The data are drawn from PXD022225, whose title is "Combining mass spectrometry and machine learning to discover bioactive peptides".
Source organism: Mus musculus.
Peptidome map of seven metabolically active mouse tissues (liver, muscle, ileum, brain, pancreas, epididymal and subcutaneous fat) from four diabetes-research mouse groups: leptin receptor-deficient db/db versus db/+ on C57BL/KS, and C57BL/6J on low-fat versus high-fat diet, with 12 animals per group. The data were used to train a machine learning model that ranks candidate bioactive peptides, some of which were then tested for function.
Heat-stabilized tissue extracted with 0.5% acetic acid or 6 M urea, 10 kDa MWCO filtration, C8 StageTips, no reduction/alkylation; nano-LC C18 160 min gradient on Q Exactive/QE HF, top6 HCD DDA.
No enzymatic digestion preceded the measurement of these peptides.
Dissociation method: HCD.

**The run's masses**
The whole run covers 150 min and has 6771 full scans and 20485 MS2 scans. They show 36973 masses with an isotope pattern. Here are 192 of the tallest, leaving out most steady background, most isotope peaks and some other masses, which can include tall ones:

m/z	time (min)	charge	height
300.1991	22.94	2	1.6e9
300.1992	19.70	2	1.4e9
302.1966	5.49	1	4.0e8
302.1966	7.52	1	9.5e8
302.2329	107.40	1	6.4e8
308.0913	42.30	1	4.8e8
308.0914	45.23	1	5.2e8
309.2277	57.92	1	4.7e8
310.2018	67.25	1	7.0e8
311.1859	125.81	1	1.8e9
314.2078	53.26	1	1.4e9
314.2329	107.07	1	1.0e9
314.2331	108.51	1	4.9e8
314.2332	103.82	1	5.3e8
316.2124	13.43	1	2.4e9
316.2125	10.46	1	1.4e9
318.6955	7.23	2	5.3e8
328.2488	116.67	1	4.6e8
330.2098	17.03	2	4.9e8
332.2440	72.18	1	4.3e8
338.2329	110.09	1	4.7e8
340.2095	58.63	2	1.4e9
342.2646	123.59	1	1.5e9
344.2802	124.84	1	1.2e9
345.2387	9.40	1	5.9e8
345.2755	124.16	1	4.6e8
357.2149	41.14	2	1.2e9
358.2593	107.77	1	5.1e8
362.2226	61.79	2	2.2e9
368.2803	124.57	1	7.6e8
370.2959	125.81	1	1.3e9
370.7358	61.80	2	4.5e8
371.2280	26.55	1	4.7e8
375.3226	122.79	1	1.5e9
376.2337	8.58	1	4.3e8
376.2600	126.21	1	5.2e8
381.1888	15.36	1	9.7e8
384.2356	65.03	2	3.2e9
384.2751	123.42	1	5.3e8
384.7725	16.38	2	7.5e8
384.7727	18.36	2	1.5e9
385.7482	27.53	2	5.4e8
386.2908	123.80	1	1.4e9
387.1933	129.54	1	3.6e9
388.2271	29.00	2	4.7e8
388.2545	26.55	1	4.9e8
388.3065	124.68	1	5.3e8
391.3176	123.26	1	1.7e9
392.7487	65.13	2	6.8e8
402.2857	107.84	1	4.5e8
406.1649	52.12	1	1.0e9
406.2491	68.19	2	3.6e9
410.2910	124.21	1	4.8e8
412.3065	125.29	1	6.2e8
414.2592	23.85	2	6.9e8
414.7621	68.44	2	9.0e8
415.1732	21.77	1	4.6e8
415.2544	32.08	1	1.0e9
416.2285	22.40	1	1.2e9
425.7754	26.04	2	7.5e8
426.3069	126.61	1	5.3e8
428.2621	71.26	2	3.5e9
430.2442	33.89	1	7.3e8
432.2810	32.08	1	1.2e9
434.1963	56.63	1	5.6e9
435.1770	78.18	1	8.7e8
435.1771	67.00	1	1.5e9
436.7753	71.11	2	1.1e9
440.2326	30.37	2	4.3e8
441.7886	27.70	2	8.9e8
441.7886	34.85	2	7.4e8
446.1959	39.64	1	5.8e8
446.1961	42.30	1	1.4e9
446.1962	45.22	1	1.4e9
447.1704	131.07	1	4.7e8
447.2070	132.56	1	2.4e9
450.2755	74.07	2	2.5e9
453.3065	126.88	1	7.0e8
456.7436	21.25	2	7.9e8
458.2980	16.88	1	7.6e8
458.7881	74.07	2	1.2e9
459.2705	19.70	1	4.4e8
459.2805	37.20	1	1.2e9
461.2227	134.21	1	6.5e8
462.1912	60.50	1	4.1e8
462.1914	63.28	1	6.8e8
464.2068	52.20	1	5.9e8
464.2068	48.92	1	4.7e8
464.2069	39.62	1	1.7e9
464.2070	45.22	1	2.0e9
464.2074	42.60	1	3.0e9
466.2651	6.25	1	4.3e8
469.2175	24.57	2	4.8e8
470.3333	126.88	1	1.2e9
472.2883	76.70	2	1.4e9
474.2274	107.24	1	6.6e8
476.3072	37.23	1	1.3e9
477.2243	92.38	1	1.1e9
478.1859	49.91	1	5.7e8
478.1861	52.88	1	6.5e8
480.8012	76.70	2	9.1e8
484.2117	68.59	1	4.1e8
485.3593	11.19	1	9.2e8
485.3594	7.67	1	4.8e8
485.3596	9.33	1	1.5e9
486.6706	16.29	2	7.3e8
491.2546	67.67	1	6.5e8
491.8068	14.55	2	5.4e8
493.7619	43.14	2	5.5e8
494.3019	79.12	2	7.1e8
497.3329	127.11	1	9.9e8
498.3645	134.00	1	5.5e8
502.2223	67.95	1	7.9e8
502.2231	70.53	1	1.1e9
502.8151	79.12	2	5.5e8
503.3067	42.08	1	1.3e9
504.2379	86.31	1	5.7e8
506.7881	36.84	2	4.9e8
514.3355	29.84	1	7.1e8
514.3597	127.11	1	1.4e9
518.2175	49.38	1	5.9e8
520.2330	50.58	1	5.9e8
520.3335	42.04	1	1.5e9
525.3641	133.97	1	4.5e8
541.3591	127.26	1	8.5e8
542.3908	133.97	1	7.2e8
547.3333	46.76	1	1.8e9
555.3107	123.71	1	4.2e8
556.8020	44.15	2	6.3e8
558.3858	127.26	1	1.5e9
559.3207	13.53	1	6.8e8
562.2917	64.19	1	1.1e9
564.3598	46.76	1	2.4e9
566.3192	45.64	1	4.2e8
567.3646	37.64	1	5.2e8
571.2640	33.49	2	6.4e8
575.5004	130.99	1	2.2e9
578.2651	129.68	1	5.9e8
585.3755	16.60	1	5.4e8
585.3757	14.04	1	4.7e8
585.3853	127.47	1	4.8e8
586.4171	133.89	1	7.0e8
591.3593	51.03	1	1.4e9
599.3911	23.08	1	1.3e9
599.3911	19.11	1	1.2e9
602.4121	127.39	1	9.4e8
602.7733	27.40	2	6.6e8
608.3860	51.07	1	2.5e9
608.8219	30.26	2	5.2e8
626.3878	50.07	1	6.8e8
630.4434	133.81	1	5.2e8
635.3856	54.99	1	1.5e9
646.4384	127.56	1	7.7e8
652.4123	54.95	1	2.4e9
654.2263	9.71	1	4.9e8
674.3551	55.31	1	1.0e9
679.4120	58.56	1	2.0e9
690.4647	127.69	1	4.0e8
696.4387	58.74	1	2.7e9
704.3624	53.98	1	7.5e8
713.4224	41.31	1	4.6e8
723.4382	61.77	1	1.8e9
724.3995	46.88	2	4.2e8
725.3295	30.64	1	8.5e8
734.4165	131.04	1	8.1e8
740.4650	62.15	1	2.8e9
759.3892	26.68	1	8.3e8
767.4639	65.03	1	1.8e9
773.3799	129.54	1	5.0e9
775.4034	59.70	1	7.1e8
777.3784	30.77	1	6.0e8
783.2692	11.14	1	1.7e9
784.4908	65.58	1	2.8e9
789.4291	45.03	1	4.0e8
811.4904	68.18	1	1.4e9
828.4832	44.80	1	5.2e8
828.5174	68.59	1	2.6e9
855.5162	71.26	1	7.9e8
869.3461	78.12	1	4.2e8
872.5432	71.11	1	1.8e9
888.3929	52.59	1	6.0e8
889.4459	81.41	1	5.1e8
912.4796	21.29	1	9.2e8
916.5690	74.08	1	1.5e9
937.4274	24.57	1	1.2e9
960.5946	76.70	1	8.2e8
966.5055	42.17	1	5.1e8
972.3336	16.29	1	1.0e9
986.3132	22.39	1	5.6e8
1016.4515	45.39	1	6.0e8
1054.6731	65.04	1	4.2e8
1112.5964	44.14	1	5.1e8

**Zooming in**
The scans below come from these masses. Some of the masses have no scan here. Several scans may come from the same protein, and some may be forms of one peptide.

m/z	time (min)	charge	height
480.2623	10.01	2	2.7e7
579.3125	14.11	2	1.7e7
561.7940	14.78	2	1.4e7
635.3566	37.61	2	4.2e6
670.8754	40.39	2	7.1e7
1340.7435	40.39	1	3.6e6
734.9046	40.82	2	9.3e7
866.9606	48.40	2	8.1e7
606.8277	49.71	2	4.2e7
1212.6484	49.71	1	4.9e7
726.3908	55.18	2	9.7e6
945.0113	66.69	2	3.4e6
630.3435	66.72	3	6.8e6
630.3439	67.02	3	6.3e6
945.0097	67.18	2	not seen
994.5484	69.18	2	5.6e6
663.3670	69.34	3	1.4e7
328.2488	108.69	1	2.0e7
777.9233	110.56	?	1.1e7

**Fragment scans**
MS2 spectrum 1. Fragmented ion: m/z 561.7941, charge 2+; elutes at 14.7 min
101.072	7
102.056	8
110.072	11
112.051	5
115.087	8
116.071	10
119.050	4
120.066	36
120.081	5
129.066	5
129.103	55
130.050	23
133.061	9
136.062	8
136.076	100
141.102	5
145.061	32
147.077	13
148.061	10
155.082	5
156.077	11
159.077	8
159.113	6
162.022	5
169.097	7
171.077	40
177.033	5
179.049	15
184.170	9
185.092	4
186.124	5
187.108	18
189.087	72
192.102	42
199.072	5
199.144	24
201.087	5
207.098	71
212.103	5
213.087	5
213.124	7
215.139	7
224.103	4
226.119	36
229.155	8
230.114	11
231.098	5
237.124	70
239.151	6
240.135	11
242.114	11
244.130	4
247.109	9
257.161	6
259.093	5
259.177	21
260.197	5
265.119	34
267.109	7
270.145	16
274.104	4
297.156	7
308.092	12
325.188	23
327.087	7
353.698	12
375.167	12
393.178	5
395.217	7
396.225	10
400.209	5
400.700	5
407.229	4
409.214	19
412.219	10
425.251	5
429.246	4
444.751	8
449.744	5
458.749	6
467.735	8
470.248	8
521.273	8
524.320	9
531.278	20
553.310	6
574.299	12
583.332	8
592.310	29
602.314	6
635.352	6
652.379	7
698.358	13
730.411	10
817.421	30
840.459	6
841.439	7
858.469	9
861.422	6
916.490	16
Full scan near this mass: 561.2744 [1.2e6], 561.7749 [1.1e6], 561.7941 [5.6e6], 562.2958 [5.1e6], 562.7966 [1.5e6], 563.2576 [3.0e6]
Identified fragments:
y1	120.066
y2	207.098
y5	531.278
y6	602.314
y7	730.411
y8	858.469
b2	265.119
b3	393.178
b4	521.273
b5	592.310
b7	817.421
b7(2+)	409.214
b8	916.490
b8(2+)	458.749
y1-H2O	102.056
y2-H2O	189.087
y8-H2O	840.459
y8-NH3	841.439
b2-H2O	247.109
b3-H2O	375.167
b5-H2O	574.299
b7-H2O(2+)	400.209
b7-NH3(2+)	400.700
b8-H2O(2+)	449.744
a2	237.124
int AP-CO	141.102
int VS-CO	159.113
int AP	169.097
int VS	187.108
int TQ-H2O	212.103
int PQ	226.119
int TQ	230.114
int QK	257.161
int APQ	297.156
int PQV	325.188
int APQV	396.225
int PQVS	412.219
int QKAP	425.251
int TQKA	429.246
Q immonium	101.072
Y immonium	136.076
Match: YTQKAPQVST (0.99)
Protein: Albumin (Alb, P07724)

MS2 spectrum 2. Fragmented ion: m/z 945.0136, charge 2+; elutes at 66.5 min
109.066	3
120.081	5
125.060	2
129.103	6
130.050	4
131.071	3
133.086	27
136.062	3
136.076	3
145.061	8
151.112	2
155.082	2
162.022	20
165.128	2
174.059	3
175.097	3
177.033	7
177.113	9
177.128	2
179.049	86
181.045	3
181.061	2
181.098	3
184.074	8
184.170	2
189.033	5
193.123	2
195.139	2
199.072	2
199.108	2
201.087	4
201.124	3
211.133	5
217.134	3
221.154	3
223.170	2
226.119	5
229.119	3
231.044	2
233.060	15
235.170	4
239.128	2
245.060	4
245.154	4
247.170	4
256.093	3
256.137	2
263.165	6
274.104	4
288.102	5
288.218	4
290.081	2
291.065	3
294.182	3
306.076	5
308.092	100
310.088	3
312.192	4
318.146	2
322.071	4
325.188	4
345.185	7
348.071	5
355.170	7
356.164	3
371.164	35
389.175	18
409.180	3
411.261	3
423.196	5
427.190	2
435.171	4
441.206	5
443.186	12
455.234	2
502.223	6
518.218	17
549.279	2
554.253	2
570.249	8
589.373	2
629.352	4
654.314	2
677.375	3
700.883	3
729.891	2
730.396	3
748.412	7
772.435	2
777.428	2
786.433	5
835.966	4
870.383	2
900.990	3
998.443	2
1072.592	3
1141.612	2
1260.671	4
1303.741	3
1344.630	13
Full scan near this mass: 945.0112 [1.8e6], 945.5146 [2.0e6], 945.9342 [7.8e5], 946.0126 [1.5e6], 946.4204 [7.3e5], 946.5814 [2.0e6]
Identified fragments:
y6	629.352
y7	730.396
y11	1141.612
b4	549.279
b5	677.375
b6	748.412
b9	1072.592
b11	1260.671
b13(2+)	729.891
b14(2+)	786.433
b15(2+)	835.966
y2-H2O	201.087
b14-H2O(2+)	777.428
Y immonium	136.076
Match: RYTQKAPQVSTPTLVEA (0.90)
Protein: Albumin (Alb, P07724)

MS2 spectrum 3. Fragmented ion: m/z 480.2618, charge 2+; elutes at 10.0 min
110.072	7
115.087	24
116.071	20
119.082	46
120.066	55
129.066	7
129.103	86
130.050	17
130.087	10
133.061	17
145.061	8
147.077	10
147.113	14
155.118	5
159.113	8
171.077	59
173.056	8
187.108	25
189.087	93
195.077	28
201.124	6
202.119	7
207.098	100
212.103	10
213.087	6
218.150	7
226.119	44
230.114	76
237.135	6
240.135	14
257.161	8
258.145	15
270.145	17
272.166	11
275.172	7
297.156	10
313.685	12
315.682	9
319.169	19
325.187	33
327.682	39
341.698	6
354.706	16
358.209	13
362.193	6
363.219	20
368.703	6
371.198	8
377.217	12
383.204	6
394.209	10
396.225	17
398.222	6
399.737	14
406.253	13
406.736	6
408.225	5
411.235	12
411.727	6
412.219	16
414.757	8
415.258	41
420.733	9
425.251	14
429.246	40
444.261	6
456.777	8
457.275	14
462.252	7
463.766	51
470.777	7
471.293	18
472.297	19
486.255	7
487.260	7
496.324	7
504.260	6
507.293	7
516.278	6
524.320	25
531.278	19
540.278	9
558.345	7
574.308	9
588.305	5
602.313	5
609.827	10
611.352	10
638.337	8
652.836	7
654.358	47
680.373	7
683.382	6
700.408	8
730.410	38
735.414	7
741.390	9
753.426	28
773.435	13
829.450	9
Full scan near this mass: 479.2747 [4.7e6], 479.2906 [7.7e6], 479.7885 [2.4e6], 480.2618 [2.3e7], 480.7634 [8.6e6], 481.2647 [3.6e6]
Relative to scan 1, the neutral mass is about 163.06 Da lighter. Recurring here: that scan's y1, y2, y5, y6 and y7. Moved by the same mass, divided by the ion's charge: scan 1's b3 to 230.114 (b2 here), b4 to 358.209 (b3 here), b5 to 429.246 (b4 here), b7 to 654.358 (b6 here), b7(2+) to 327.682 (b6(2+) here).
Identified fragments:
y1	120.066
y2	207.098
y5	531.278
y6	602.313
y7	730.410
b2	230.114
b3	358.209
b4	429.246
b6	654.358
b6(2+)	327.682
b7	753.426
b7(2+)	377.217
b8(2+)	420.733
y2-H2O	189.087
b2-H2O	212.103
b2-NH3	213.087
b4-H2O	411.235
b4-NH3	412.219
b6-NH3(2+)	319.169
b7-H2O	735.414
b7-NH3(2+)	368.703
b8-H2O(2+)	411.727
a2	202.119
int APQ	297.156
int PQV	325.187
int APQV	396.225
int QKAP	425.251
Match: TQKAPQVST (0.99)
Protein: Albumin (Alb, P07724)

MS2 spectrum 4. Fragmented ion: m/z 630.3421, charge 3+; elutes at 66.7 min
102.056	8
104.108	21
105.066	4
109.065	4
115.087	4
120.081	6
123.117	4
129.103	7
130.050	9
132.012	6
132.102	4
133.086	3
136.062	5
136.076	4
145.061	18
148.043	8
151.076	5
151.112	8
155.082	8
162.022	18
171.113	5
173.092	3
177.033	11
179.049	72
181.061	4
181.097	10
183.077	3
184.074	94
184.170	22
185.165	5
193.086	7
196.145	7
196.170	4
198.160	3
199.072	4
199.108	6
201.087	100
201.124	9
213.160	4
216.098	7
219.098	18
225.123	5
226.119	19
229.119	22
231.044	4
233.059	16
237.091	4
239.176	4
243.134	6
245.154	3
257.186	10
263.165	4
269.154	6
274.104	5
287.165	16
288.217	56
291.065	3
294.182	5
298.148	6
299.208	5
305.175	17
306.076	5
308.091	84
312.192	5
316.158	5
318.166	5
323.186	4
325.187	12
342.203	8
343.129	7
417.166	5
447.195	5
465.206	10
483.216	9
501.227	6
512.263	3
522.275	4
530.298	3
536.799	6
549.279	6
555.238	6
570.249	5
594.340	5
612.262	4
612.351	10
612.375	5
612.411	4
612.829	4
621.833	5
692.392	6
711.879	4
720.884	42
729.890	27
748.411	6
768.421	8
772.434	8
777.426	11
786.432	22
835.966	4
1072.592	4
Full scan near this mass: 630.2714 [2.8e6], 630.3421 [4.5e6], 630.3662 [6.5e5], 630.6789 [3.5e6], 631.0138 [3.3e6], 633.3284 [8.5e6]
The same neutral mass as scan 2, at another charge and at about the same time. Shared peaks include that scan's b4, b6, b9, b13(2+), b14(2+) and b15(2+).
Identified fragments:
y2	219.098
y3	318.166
b4	549.279
b6	748.411
b9	1072.592
b9(2+)	536.799
b13(2+)	729.890
b14(2+)	786.432
b15(2+)	835.966
y2-H2O	201.087
b11-H2O(2+)	621.833
b13-H2O(2+)	720.884
b14-H2O(2+)	777.426
int PTL-H2O	294.182
int PTL	312.192
int PQV	325.187
int LVE	342.203
E immonium	102.056
Y immonium	136.076
Match: RYTQKAPQVSTPTLVEA (0.90)
Protein: Albumin (Alb, P07724)

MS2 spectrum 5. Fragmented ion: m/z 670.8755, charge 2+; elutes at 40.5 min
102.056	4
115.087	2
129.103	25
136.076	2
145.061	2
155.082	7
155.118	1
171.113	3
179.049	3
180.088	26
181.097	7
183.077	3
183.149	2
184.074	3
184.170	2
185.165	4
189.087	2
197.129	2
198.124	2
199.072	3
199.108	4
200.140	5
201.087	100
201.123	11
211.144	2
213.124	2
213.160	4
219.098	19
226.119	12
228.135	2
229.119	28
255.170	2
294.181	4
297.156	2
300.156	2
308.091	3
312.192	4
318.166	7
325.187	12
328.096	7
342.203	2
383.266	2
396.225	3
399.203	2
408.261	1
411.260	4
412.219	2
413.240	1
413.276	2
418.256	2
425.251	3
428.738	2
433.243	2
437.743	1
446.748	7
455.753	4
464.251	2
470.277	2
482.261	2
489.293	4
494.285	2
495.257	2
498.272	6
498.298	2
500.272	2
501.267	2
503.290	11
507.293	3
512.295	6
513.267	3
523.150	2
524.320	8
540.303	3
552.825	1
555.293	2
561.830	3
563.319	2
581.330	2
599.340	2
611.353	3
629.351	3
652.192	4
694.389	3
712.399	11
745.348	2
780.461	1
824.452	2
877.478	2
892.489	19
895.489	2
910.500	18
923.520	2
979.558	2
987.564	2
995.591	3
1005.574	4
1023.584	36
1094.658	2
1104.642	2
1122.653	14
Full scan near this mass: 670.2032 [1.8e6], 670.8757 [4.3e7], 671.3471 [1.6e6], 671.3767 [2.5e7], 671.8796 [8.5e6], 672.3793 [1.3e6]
Relative to scan 4, this peptide measures about 548.27 Da lighter. Recurring here: that scan's y2 and y3. Moved by the same mass, divided by the ion's charge: that scan's b6 to 200.140 (b2 here), b9 to 524.320 (b5 here), b13(2+) to 455.753 (b9(2+) here), b14(2+) to 512.295 (b10(2+) here), b15(2+) to 561.830 (b11(2+) here).
Identified fragments:
y2	219.098
y3	318.166
y6	629.351
b2	200.140
b4	425.251
b5	524.320
b6	611.353
b7	712.399
b9	910.500
b9(2+)	455.753
b10	1023.584
b10(2+)	512.295
b11	1122.653
b11(2+)	561.830
y2-H2O	201.087
y3-H2O	300.156
y4-H2O	413.240
b5-NH3	507.293
b7-H2O	694.389
b8-H2O(2+)	396.225
b9-H2O	892.489
b9-H2O(2+)	446.748
b10-H2O	1005.574
b10-H2O(2+)	503.290
b11-H2O	1104.642
b11-H2O(2+)	552.825
a10	995.591
a11	1094.658
int TP-CO	171.113
int TP-H2O	181.097
int LV-CO	185.165
int ST	189.087
int PQ-CO	198.124
int TP	199.108
int VE-CO	201.123
int LV	213.160
int PQ	226.119
int QV	228.135
int VE	229.119
int PTL-H2O	294.181
int APQ	297.156
int PTL	312.192
int PQV	325.187
int LVE	342.203
int PTLV	411.260
int PQVS	412.219
int PQVST	513.267
int PTLVE	540.303
E immonium	102.056
Match: KAPQVSTPTLVEA (0.99)
Protein: Albumin (Alb, P07724)

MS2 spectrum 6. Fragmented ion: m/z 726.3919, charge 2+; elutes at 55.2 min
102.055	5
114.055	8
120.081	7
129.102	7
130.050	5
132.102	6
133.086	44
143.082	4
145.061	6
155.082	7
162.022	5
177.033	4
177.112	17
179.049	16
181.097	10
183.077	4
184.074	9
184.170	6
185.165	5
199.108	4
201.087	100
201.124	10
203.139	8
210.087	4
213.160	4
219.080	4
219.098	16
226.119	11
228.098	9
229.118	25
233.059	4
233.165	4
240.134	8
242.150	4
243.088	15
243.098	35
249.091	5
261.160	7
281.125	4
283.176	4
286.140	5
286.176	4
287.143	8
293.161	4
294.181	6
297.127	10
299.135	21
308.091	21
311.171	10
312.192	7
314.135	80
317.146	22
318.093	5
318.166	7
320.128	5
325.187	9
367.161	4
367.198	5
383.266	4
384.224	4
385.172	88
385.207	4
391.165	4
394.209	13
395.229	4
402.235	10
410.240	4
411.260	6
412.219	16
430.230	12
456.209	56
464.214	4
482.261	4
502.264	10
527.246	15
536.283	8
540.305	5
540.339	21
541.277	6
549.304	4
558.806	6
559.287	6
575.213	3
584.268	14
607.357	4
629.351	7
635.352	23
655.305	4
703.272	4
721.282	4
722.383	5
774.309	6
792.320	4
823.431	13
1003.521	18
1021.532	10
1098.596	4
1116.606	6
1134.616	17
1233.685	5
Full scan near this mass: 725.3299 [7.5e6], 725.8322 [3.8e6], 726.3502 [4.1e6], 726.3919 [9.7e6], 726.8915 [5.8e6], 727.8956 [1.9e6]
Relative to scan 5, the neutral mass is about 111.03 Da heavier. The peaks in common include that scan's y2, y3 and y6. Shifted by that mass: scan 5's b2 to 311.171 (b3 here), b4 to 536.283 (b5 here), b5 to 635.352 (b6 here), b6 to 722.383 (b7 here), b7 to 823.431 (b8 here).
Identified fragments:
y2	219.098
y3	318.166
y6	629.351
b2	240.134
b3	311.171
b5	536.283
b6	635.352
b7	722.383
b8	823.431
b8(2+)	412.219
b10	1021.532
b11	1134.616
b12	1233.685
y2-H2O	201.087
b3-H2O	293.161
b10-H2O	1003.521
b10-H2O(2+)	502.264
b11-H2O	1116.606
b11-H2O(2+)	558.806
a3	283.176
a6	607.357
int STP	286.140
int PTL-H2O	294.181
int PTL	312.192
int PQV	325.187
int VSTP	385.207
int PTLV	411.260
int PTLVE	540.305
E immonium	102.055
Match: [-17.0265]-QKAPQVSTPTLVEA (0.99)
Protein: Albumin (Alb, P07724)

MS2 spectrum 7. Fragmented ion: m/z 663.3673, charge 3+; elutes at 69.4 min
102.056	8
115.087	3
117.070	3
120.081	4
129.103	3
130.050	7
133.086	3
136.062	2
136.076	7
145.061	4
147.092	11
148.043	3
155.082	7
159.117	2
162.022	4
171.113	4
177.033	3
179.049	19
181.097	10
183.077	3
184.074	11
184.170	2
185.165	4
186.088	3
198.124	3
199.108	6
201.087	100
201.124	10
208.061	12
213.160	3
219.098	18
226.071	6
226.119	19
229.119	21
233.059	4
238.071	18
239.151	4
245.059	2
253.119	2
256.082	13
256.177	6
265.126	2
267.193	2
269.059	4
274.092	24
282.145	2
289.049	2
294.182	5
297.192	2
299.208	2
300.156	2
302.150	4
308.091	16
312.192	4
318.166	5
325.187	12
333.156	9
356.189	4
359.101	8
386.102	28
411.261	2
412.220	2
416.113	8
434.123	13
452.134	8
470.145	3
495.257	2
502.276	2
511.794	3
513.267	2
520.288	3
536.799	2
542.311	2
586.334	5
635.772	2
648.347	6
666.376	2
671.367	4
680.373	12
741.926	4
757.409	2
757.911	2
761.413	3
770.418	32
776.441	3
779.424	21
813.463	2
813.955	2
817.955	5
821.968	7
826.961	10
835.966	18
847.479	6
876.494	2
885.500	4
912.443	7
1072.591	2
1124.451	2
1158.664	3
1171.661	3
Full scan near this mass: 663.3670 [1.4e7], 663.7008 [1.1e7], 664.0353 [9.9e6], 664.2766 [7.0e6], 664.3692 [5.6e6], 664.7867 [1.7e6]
Relative to scan 2, this peptide measures about 99.07 Da heavier. Moved by the same mass, divided by the ion's charge: that scan's b4 to 648.347 (b5 here), b5 to 776.441 (b6 here), b6 to 847.479 (b7 here), b9 to 1171.661 (b10 here), b13(2+) to 779.424 (b14(2+) here).
Identified fragments:
y2	219.098
y3	318.166
b2	256.177
b4	520.288
b5	648.347
b6	776.441
b7	847.479
b9	1072.591
b9(2+)	536.799
b10	1171.661
b10(2+)	586.334
b12(2+)	680.373
b14(2+)	779.424
b15(2+)	835.966
b16(2+)	885.500
y2-H2O	201.087
y3-H2O	300.156
b2-NH3	239.151
b4-H2O	502.276
b12-H2O(2+)	671.367
b14-H2O(2+)	770.418
b15-H2O(2+)	826.961
b16-H2O(2+)	876.494
int PTL-H2O	294.182
int KAP	297.192
int PTL	312.192
int PQV	325.187
int PTLV	411.261
int PQVS	412.220
int PQVST	513.267
E immonium	102.056
Y immonium	136.076
Match: VRYTQKAPQVSTPTLVEA (0.99)
Protein: Albumin (Alb, P07724)

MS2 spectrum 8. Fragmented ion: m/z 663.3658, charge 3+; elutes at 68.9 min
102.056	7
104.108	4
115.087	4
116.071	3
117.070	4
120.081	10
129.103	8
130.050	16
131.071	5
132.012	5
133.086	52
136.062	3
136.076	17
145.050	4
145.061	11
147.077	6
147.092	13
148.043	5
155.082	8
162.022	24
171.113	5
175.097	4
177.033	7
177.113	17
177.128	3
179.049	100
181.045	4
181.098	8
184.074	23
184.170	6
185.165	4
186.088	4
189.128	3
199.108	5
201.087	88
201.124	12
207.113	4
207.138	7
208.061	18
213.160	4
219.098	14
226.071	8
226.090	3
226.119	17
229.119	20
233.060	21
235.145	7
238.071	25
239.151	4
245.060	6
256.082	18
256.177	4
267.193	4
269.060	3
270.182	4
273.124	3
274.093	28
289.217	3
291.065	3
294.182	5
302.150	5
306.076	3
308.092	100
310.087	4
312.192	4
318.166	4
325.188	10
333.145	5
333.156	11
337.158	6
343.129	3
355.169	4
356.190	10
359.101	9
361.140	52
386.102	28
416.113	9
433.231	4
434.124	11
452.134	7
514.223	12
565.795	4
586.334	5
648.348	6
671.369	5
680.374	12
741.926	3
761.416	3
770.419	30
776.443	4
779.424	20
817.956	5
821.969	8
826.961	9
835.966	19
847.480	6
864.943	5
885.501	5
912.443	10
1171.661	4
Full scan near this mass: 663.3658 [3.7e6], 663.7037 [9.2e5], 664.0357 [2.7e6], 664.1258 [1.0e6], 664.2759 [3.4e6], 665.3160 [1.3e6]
The same precursor as scan 7 and at about the same time. Shared peaks include that scan's b10, b10(2+), b12(2+), b14(2+), b15(2+), b16(2+), y2 and y3.
Identified fragments:
y2	219.098
y3	318.166
b2	256.177
b5	648.348
b6	776.443
b7	847.480
b10	1171.661
b10(2+)	586.334
b12(2+)	680.374
b14(2+)	779.424
b15(2+)	835.966
b16(2+)	885.501
y2-H2O	201.087
b2-NH3	239.151
b12-H2O(2+)	671.369
b14-H2O(2+)	770.419
b15-H2O(2+)	826.961
int PTL-H2O	294.182
int PTL	312.192
int PQV	325.188
E immonium	102.056
Y immonium	136.076
Match: VRYTQKAPQVSTPTLVEA (0.99)
Protein: Albumin (Alb, P07724)

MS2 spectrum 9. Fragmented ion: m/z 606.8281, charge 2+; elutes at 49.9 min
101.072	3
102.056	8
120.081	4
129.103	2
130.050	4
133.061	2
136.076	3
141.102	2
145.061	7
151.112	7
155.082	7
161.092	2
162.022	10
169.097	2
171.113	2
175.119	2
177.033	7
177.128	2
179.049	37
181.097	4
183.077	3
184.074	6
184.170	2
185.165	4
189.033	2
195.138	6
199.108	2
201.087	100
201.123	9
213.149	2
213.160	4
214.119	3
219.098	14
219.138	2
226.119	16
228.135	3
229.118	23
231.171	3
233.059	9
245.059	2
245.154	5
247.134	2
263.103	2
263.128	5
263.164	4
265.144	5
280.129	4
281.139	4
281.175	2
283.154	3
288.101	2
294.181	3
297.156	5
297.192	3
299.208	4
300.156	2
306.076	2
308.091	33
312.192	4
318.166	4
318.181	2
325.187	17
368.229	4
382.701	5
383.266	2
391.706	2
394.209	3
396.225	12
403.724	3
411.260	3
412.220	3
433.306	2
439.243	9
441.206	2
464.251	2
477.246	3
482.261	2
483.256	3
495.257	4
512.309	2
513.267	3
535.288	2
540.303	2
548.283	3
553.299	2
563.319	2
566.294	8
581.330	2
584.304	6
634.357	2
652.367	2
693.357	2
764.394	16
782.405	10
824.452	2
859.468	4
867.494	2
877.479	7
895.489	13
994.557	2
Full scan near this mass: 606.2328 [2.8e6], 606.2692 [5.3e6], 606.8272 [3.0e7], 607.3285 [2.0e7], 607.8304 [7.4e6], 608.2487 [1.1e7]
Against scan 5, the neutral mass is about 128.09 Da lighter. Shared peaks include scan 5's y2 and y3. Shifted by that mass: that scan's b4 to 297.156 (b3 here), b5 to 396.225 (b4 here), b6 to 483.256 (b5 here), b7 to 584.304 (b6 here), b9 to 782.405 (b8 here).
Identified fragments:
y2	219.098
y3	318.166
b2	169.097
b3	297.156
b4	396.225
b5	483.256
b6	584.304
b8	782.405
b9	895.489
b10	994.557
y2-H2O	201.087
y3-H2O	300.156
b3-NH3	280.129
b6-H2O	566.294
b8-H2O	764.394
b9-H2O	877.479
a2	141.102
a4	368.229
a9	867.494
int PTL-H2O	294.181
int PTL	312.192
int PQV	325.187
int PTLV	411.260
int PQVS	412.220
int PQVST	513.267
int PTLVE	540.303
Q immonium	101.072
E immonium	102.056
Match: APQVSTPTLVEA (0.99)
Protein: Albumin (Alb, P07724)

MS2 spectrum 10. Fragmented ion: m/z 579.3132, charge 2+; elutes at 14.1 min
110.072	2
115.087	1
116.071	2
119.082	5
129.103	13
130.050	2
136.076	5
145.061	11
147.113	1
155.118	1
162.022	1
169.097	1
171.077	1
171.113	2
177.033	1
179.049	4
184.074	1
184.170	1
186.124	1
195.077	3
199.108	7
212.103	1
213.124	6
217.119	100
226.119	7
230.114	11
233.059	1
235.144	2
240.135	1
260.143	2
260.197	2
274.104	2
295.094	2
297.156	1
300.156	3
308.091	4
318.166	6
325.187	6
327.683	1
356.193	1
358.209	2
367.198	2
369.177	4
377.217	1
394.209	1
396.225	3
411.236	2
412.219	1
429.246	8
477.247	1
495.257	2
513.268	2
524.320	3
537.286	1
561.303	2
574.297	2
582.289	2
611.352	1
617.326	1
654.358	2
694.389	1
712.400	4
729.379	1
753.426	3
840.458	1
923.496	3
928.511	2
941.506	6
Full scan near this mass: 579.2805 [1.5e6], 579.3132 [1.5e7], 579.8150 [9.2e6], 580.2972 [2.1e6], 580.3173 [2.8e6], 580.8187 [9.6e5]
Compared with scan 3, this peptide measures about 198.10 Da heavier. Recurring here: that scan's b2, b3, b4, b6, b6(2+), b7 and b7(2+). Moved by the same mass: scan 3's y1 to 318.166 (y3 here), y5 to 729.379 (y7 here), y7 to 928.511 (y9 here).
Identified fragments:
y2	217.119
y3	318.166
y7	729.379
y9	928.511
b2	230.114
b3	358.209
b4	429.246
b6	654.358
b6(2+)	327.683
b7	753.426
b7(2+)	377.217
b8	840.458
b9	941.506
y2-H2O	199.108
y3-H2O	300.156
b2-H2O	212.103
b4-H2O	411.236
b4-NH3	412.219
b9-H2O	923.496
int AP	169.097
int PQ	226.119
int APQ	297.156
int PQV	325.187
int APQV	396.225
int PQVST	513.268
Match: TQKAPQVSTPT (0.99)
Protein: Albumin (Alb, P07724)

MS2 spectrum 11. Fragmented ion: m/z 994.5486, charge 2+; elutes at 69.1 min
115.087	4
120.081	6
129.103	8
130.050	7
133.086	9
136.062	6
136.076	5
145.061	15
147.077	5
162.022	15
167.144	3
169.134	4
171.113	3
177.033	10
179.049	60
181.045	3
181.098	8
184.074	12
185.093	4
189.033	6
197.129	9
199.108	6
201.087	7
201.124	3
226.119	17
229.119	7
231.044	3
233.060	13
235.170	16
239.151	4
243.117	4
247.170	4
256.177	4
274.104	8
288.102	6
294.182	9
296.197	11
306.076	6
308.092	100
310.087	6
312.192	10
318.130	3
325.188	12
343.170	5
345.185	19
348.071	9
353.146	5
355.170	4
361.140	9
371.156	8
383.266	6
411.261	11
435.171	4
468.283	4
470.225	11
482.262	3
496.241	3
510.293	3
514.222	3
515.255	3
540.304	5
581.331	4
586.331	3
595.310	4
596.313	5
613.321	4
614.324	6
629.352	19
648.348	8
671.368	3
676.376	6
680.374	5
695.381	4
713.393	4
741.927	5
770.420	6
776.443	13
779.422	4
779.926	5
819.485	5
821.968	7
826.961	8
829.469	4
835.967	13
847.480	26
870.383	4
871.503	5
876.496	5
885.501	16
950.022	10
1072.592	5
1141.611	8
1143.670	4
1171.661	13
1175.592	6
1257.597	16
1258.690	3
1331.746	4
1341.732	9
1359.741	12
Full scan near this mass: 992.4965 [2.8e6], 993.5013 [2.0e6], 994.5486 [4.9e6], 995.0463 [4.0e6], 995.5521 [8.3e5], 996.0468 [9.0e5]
The same neutral mass as scan 7, in a different charge state and at about the same time. Shared peaks include scan 7's b7, b9, b10, b10(2+), b12(2+), b14(2+), b15(2+) and b16(2+).
Identified fragments:
y6	629.352
y11	1141.611
b2	256.177
b5	648.348
b6	776.443
b7	847.480
b9	1072.592
b10	1171.661
b10(2+)	586.331
b11	1258.690
b12	1359.741
b12(2+)	680.374
b14(2+)	779.422
b15(2+)	835.967
b16(2+)	885.501
b17(2+)	950.022
y2-H2O	201.087
b2-NH3	239.151
b7-H2O	829.469
b12-H2O	1341.732
b12-H2O(2+)	671.368
b14-H2O(2+)	770.420
b15-H2O(2+)	826.961
b16-H2O(2+)	876.496
a7	819.485
a10	1143.670
a12	1331.746
int PTL-H2O	294.182
int PTL	312.192
int PQV	325.188
int PTLV	411.261
int PTLVE	540.304
Y immonium	136.076
b14(2+)+i	779.926
Match: VRYTQKAPQVSTPTLVEA (0.99)
Protein: Albumin (Alb, P07724)

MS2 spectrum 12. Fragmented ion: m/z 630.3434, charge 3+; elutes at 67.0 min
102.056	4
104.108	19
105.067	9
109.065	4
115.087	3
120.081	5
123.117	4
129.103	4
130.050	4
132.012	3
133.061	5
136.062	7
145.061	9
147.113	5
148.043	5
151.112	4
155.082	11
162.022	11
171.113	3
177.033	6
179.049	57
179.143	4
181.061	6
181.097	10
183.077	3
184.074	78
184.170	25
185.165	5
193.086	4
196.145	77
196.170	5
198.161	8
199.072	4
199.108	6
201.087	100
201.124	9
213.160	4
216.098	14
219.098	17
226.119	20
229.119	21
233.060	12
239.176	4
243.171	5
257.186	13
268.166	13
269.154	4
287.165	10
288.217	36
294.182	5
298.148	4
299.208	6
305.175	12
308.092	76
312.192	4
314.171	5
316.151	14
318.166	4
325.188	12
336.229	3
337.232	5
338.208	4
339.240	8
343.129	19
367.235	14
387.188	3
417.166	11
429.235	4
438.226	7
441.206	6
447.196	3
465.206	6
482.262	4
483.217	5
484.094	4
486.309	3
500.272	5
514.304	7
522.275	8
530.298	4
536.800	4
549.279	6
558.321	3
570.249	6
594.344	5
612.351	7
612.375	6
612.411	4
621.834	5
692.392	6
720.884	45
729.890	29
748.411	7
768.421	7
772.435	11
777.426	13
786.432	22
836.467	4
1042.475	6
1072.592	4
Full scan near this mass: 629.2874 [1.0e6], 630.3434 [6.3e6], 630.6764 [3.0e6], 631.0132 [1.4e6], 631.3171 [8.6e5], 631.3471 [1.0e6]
Same precursor as scan 4 and at about the same time. The peaks in common include scan 4's b4, b6, b9, b9(2+), b13(2+), b14(2+), y2 and y3.
Identified fragments:
y2	219.098
y3	318.166
b4	549.279
b6	748.411
b9	1072.592
b9(2+)	536.800
b13(2+)	729.890
b14(2+)	786.432
y2-H2O	201.087
b11-H2O(2+)	621.834
b13-H2O(2+)	720.884
b14-H2O(2+)	777.426
int PTL-H2O	294.182
int PTL	312.192
int PQV	325.188
int STPT	387.188
E immonium	102.056
Match: RYTQKAPQVSTPTLVEA (0.90)
Protein: Albumin (Alb, P07724)

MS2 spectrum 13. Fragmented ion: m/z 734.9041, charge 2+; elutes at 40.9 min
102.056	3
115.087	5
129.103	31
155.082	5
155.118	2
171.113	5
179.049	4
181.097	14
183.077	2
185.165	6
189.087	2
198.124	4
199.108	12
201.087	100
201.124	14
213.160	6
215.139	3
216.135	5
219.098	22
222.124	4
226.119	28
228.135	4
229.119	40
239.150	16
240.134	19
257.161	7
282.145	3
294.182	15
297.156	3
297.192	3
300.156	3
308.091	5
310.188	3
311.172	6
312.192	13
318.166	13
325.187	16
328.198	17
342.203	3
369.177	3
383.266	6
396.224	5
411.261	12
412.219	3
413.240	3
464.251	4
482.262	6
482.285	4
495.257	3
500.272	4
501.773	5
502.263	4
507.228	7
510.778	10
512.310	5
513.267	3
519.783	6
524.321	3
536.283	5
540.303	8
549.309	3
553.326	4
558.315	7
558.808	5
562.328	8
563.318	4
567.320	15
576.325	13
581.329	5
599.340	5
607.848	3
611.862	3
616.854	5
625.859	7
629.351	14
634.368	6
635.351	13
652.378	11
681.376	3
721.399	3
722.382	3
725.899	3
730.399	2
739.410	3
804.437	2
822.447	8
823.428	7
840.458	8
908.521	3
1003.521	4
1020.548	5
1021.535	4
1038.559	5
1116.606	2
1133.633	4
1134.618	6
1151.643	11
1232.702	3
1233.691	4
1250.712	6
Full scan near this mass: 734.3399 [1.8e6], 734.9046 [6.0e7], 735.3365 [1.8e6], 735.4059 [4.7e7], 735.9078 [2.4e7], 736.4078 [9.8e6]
Compared with scan 6, this peptide measures about 17.02 Da heavier. Shared peaks include scan 6's y2, y3 and y6. Moved by the same mass: scan 6's b2 to 257.161, b3 to 328.198, b6 to 652.378, b7 to 739.410, b8 to 840.458.
Identified fragments:
y2	219.098
y3	318.166
y6	629.351
y7	730.399
b2	257.161
b3	328.198
b6	652.378
b7	739.410
b8	840.458
b10	1038.559
b10(2+)	519.783
b11	1151.643
b11(2+)	576.325
b12	1250.712
b12(2+)	625.859
y2-H2O	201.087
y3-H2O	300.156
y4-H2O	413.240
b2-H2O	239.150
b2-NH3	240.134
b3-H2O	310.188
b3-NH3	311.172
b5-NH3	536.283
b6-H2O	634.368
b6-NH3	635.351
b7-H2O	721.399
b7-NH3	722.382
b8-H2O	822.447
b8-NH3	823.428
b8-NH3(2+)	412.219
b10-H2O	1020.548
b10-NH3	1021.535
b10-H2O(2+)	510.778
b11-H2O	1133.633
b11-NH3	1134.618
b11-H2O(2+)	567.320
b12-H2O	1232.702
b12-NH3	1233.691
b12-H2O(2+)	616.854
b13-H2O(2+)	681.376
prec-H2O(2+)	725.899
int TP-CO	171.113
int TP-H2O	181.097
int LV-CO	185.165
int ST	189.087
int PQ-CO	198.124
int TP	199.108
int VE-CO	201.124
int LV	213.160
int TL	215.139
int PQ	226.119
int QV	228.135
int VE	229.119
int PTL-H2O	294.182
int APQ	297.156
int KAP	297.192
int PTL	312.192
int PQV	325.187
int LVE	342.203
int APQV	396.224
int PTLV	411.261
int PQVST	513.267
int PTLVE	540.303
E immonium	102.056
Match: QKAPQVSTPTLVEA (0.99)
Protein: Albumin (Alb, P07724)

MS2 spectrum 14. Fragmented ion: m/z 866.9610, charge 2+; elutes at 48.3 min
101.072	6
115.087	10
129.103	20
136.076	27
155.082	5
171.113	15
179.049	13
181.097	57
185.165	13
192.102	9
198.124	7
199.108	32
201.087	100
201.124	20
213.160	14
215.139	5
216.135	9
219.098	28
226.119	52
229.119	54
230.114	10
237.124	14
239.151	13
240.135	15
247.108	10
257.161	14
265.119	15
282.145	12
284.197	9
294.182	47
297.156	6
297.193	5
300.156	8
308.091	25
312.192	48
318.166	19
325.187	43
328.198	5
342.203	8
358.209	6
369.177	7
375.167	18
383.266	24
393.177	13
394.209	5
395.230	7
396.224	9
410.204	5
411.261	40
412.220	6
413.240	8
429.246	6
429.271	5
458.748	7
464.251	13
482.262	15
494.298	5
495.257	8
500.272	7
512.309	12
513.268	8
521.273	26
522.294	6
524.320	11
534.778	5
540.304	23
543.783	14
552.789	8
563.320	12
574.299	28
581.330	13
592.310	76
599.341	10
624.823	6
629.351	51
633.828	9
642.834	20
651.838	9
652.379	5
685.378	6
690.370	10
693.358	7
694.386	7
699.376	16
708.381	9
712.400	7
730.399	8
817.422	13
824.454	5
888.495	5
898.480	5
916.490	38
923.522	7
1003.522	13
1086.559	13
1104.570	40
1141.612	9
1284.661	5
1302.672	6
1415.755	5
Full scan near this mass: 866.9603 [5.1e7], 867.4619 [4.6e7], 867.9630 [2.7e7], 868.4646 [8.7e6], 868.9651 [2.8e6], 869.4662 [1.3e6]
Relative to scan 4, the neutral mass is about 156.10 Da lighter. The peaks in common include scan 4's y2 and y3. Moved by the same mass, divided by the ion's charge: that scan's b4 to 393.177 (b3 here), b6 to 592.310 (b5 here), b9 to 916.490 (b8 here), b9(2+) to 458.748 (b8(2+) here), b13(2+) to 651.838 (b12(2+) here).
Identified fragments:
y2	219.098
y3	318.166
y6	629.351
y7	730.399
y11	1141.612
b2	265.119
b3	393.177
b4	521.273
b5	592.310
b7	817.422
b8	916.490
b8(2+)	458.748
b9	1003.522
b10	1104.570
b10(2+)	552.789
b12	1302.672
b12(2+)	651.838
b13	1415.755
b13(2+)	708.381
y2-H2O	201.087
y3-H2O	300.156
y4-H2O	413.240
b2-H2O	247.108
b3-H2O	375.167
b5-H2O	574.299
b8-H2O	898.480
b10-H2O	1086.559
b10-H2O(2+)	543.783
b12-H2O	1284.661
b12-H2O(2+)	642.834
b13-H2O(2+)	699.376
a2	237.124
a8	888.495
int TP-CO	171.113
int TP-H2O	181.097
int LV-CO	185.165
int PQ-CO	198.124
int TP	199.108
int VE-CO	201.124
int LV	213.160
int TL	215.139
int PQ	226.119
int VE	229.119
int TQ	230.114
int QK	257.161
int PTL-H2O	294.182
int APQ	297.156
int KAP	297.193
int PTL	312.192
int PQV	325.187
int QKA	328.198
int LVE	342.203
int TQK	358.209
int APQV	396.224
int PTLV	411.261
int PQVS	412.220
int TQKA	429.246
int PQVST	513.268
int PTLVE	540.304
Q immonium	101.072
Y immonium	136.076
Match: YTQKAPQVSTPTLVEA (0.99)
Protein: Albumin (Alb, P07724)

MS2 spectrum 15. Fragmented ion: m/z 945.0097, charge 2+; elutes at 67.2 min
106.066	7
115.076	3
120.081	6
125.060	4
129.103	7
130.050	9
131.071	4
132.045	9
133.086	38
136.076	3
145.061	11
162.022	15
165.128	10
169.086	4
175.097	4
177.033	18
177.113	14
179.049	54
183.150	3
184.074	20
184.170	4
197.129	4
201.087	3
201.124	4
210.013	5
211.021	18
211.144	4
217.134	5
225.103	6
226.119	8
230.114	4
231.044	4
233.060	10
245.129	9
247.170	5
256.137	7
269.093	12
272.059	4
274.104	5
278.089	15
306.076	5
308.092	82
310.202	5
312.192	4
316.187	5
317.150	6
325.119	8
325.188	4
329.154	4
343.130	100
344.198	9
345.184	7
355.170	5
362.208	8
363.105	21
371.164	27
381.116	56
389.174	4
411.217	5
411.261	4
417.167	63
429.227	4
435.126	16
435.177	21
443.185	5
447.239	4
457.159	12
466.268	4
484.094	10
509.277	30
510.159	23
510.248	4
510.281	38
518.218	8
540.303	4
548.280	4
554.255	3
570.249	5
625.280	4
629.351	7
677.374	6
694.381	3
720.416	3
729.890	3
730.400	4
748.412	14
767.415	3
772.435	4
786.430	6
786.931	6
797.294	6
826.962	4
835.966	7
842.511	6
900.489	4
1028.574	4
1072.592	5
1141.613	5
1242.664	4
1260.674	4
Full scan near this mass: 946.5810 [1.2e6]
The same neutral mass as scan 4, in a different charge state. The peaks in common include that scan's b6, b9, b13(2+), b14(2+) and b15(2+).
Identified fragments:
y6	629.351
y7	730.400
y11	1141.613
b5	677.374
b6	748.412
b9	1072.592
b11	1260.674
b13(2+)	729.890
b14(2+)	786.430
b15(2+)	835.966
b16(2+)	900.489
y2-H2O	201.087
b11-H2O	1242.664
b15-H2O(2+)	826.962
a6	720.416
Y immonium	136.076
b14(2+)+i	786.931
Match: RYTQKAPQVSTPTLVEA (0.90)
Protein: Albumin (Alb, P07724)

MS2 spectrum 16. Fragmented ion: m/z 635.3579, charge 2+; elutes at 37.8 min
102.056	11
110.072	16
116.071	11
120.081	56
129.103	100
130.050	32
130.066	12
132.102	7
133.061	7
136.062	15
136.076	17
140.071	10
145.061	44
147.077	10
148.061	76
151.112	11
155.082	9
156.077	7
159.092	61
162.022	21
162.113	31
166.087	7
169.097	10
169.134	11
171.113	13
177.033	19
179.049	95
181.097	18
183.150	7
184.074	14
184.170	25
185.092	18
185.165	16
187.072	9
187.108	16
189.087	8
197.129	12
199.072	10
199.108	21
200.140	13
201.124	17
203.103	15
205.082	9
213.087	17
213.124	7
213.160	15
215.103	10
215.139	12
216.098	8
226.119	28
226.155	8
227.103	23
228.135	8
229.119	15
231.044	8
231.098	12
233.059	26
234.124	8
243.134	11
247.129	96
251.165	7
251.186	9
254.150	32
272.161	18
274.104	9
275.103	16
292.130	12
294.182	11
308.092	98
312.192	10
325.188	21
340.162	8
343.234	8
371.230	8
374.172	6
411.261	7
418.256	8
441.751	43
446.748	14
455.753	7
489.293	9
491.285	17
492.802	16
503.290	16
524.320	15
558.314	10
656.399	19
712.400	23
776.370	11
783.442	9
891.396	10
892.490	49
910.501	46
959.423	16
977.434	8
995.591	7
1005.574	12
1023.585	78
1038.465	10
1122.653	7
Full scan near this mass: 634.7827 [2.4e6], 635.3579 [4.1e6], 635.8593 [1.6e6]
Relative to scan 5, the neutral mass is about 71.04 Da lighter. Shared peaks include scan 5's b2, b5, b7, b9, b9(2+), b10 and b11. Shifted by that mass: that scan's y2 to 148.061 (y1 here), y3 to 247.129 (y2 here), y6 to 558.314 (y5 here).
Identified fragments:
y1	148.061
y2	247.129
y5	558.314
b2	200.140
b5	524.320
b7	712.400
b9	910.501
b9(2+)	455.753
b10	1023.585
b11	1122.653
y1-H2O	130.050
y2-H2O	229.119
b9-H2O	892.490
b9-H2O(2+)	446.748
b10-H2O	1005.574
b10-H2O(2+)	503.290
a10	995.591
int PTL-H2O	294.182
int PTL	312.192
int PQV	325.188
int PTLV	411.261
E immonium	102.056
Match: KAPQVSTPTLVE (0.99)
Protein: Albumin (Alb, P07724)

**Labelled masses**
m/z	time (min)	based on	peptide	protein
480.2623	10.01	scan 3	TQKAPQVST	Alb
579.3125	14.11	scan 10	TQKAPQVSTPT	Alb
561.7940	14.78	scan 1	YTQKAPQVST	Alb
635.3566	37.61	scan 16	KAPQVSTPTLVE	Alb
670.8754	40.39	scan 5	KAPQVSTPTLVEA	Alb
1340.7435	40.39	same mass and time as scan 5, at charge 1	KAPQVSTPTLVEA	Alb
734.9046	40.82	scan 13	QKAPQVSTPTLVEA	Alb
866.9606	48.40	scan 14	YTQKAPQVSTPTLVEA	Alb
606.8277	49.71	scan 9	APQVSTPTLVEA	Alb
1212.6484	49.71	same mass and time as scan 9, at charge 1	APQVSTPTLVEA	Alb
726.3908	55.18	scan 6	[-17.0265]-QKAPQVSTPTLVEA	Alb
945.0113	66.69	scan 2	RYTQKAPQVSTPTLVEA	Alb
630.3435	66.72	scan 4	RYTQKAPQVSTPTLVEA	Alb
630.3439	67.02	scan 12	RYTQKAPQVSTPTLVEA	Alb
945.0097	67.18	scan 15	RYTQKAPQVSTPTLVEA	Alb
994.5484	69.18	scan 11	VRYTQKAPQVSTPTLVEA	Alb
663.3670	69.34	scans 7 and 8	VRYTQKAPQVSTPTLVEA	Alb
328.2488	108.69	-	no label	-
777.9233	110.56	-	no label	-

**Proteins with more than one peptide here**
- Scans 1, 2, 3, 4, 5, 6, 7, 8, 9, 10, 11, 12, 13, 14, 15 and 16: 10 peptides of Albumin (Alb, P07724). These scans cover residues 433-450 of its 608 residues.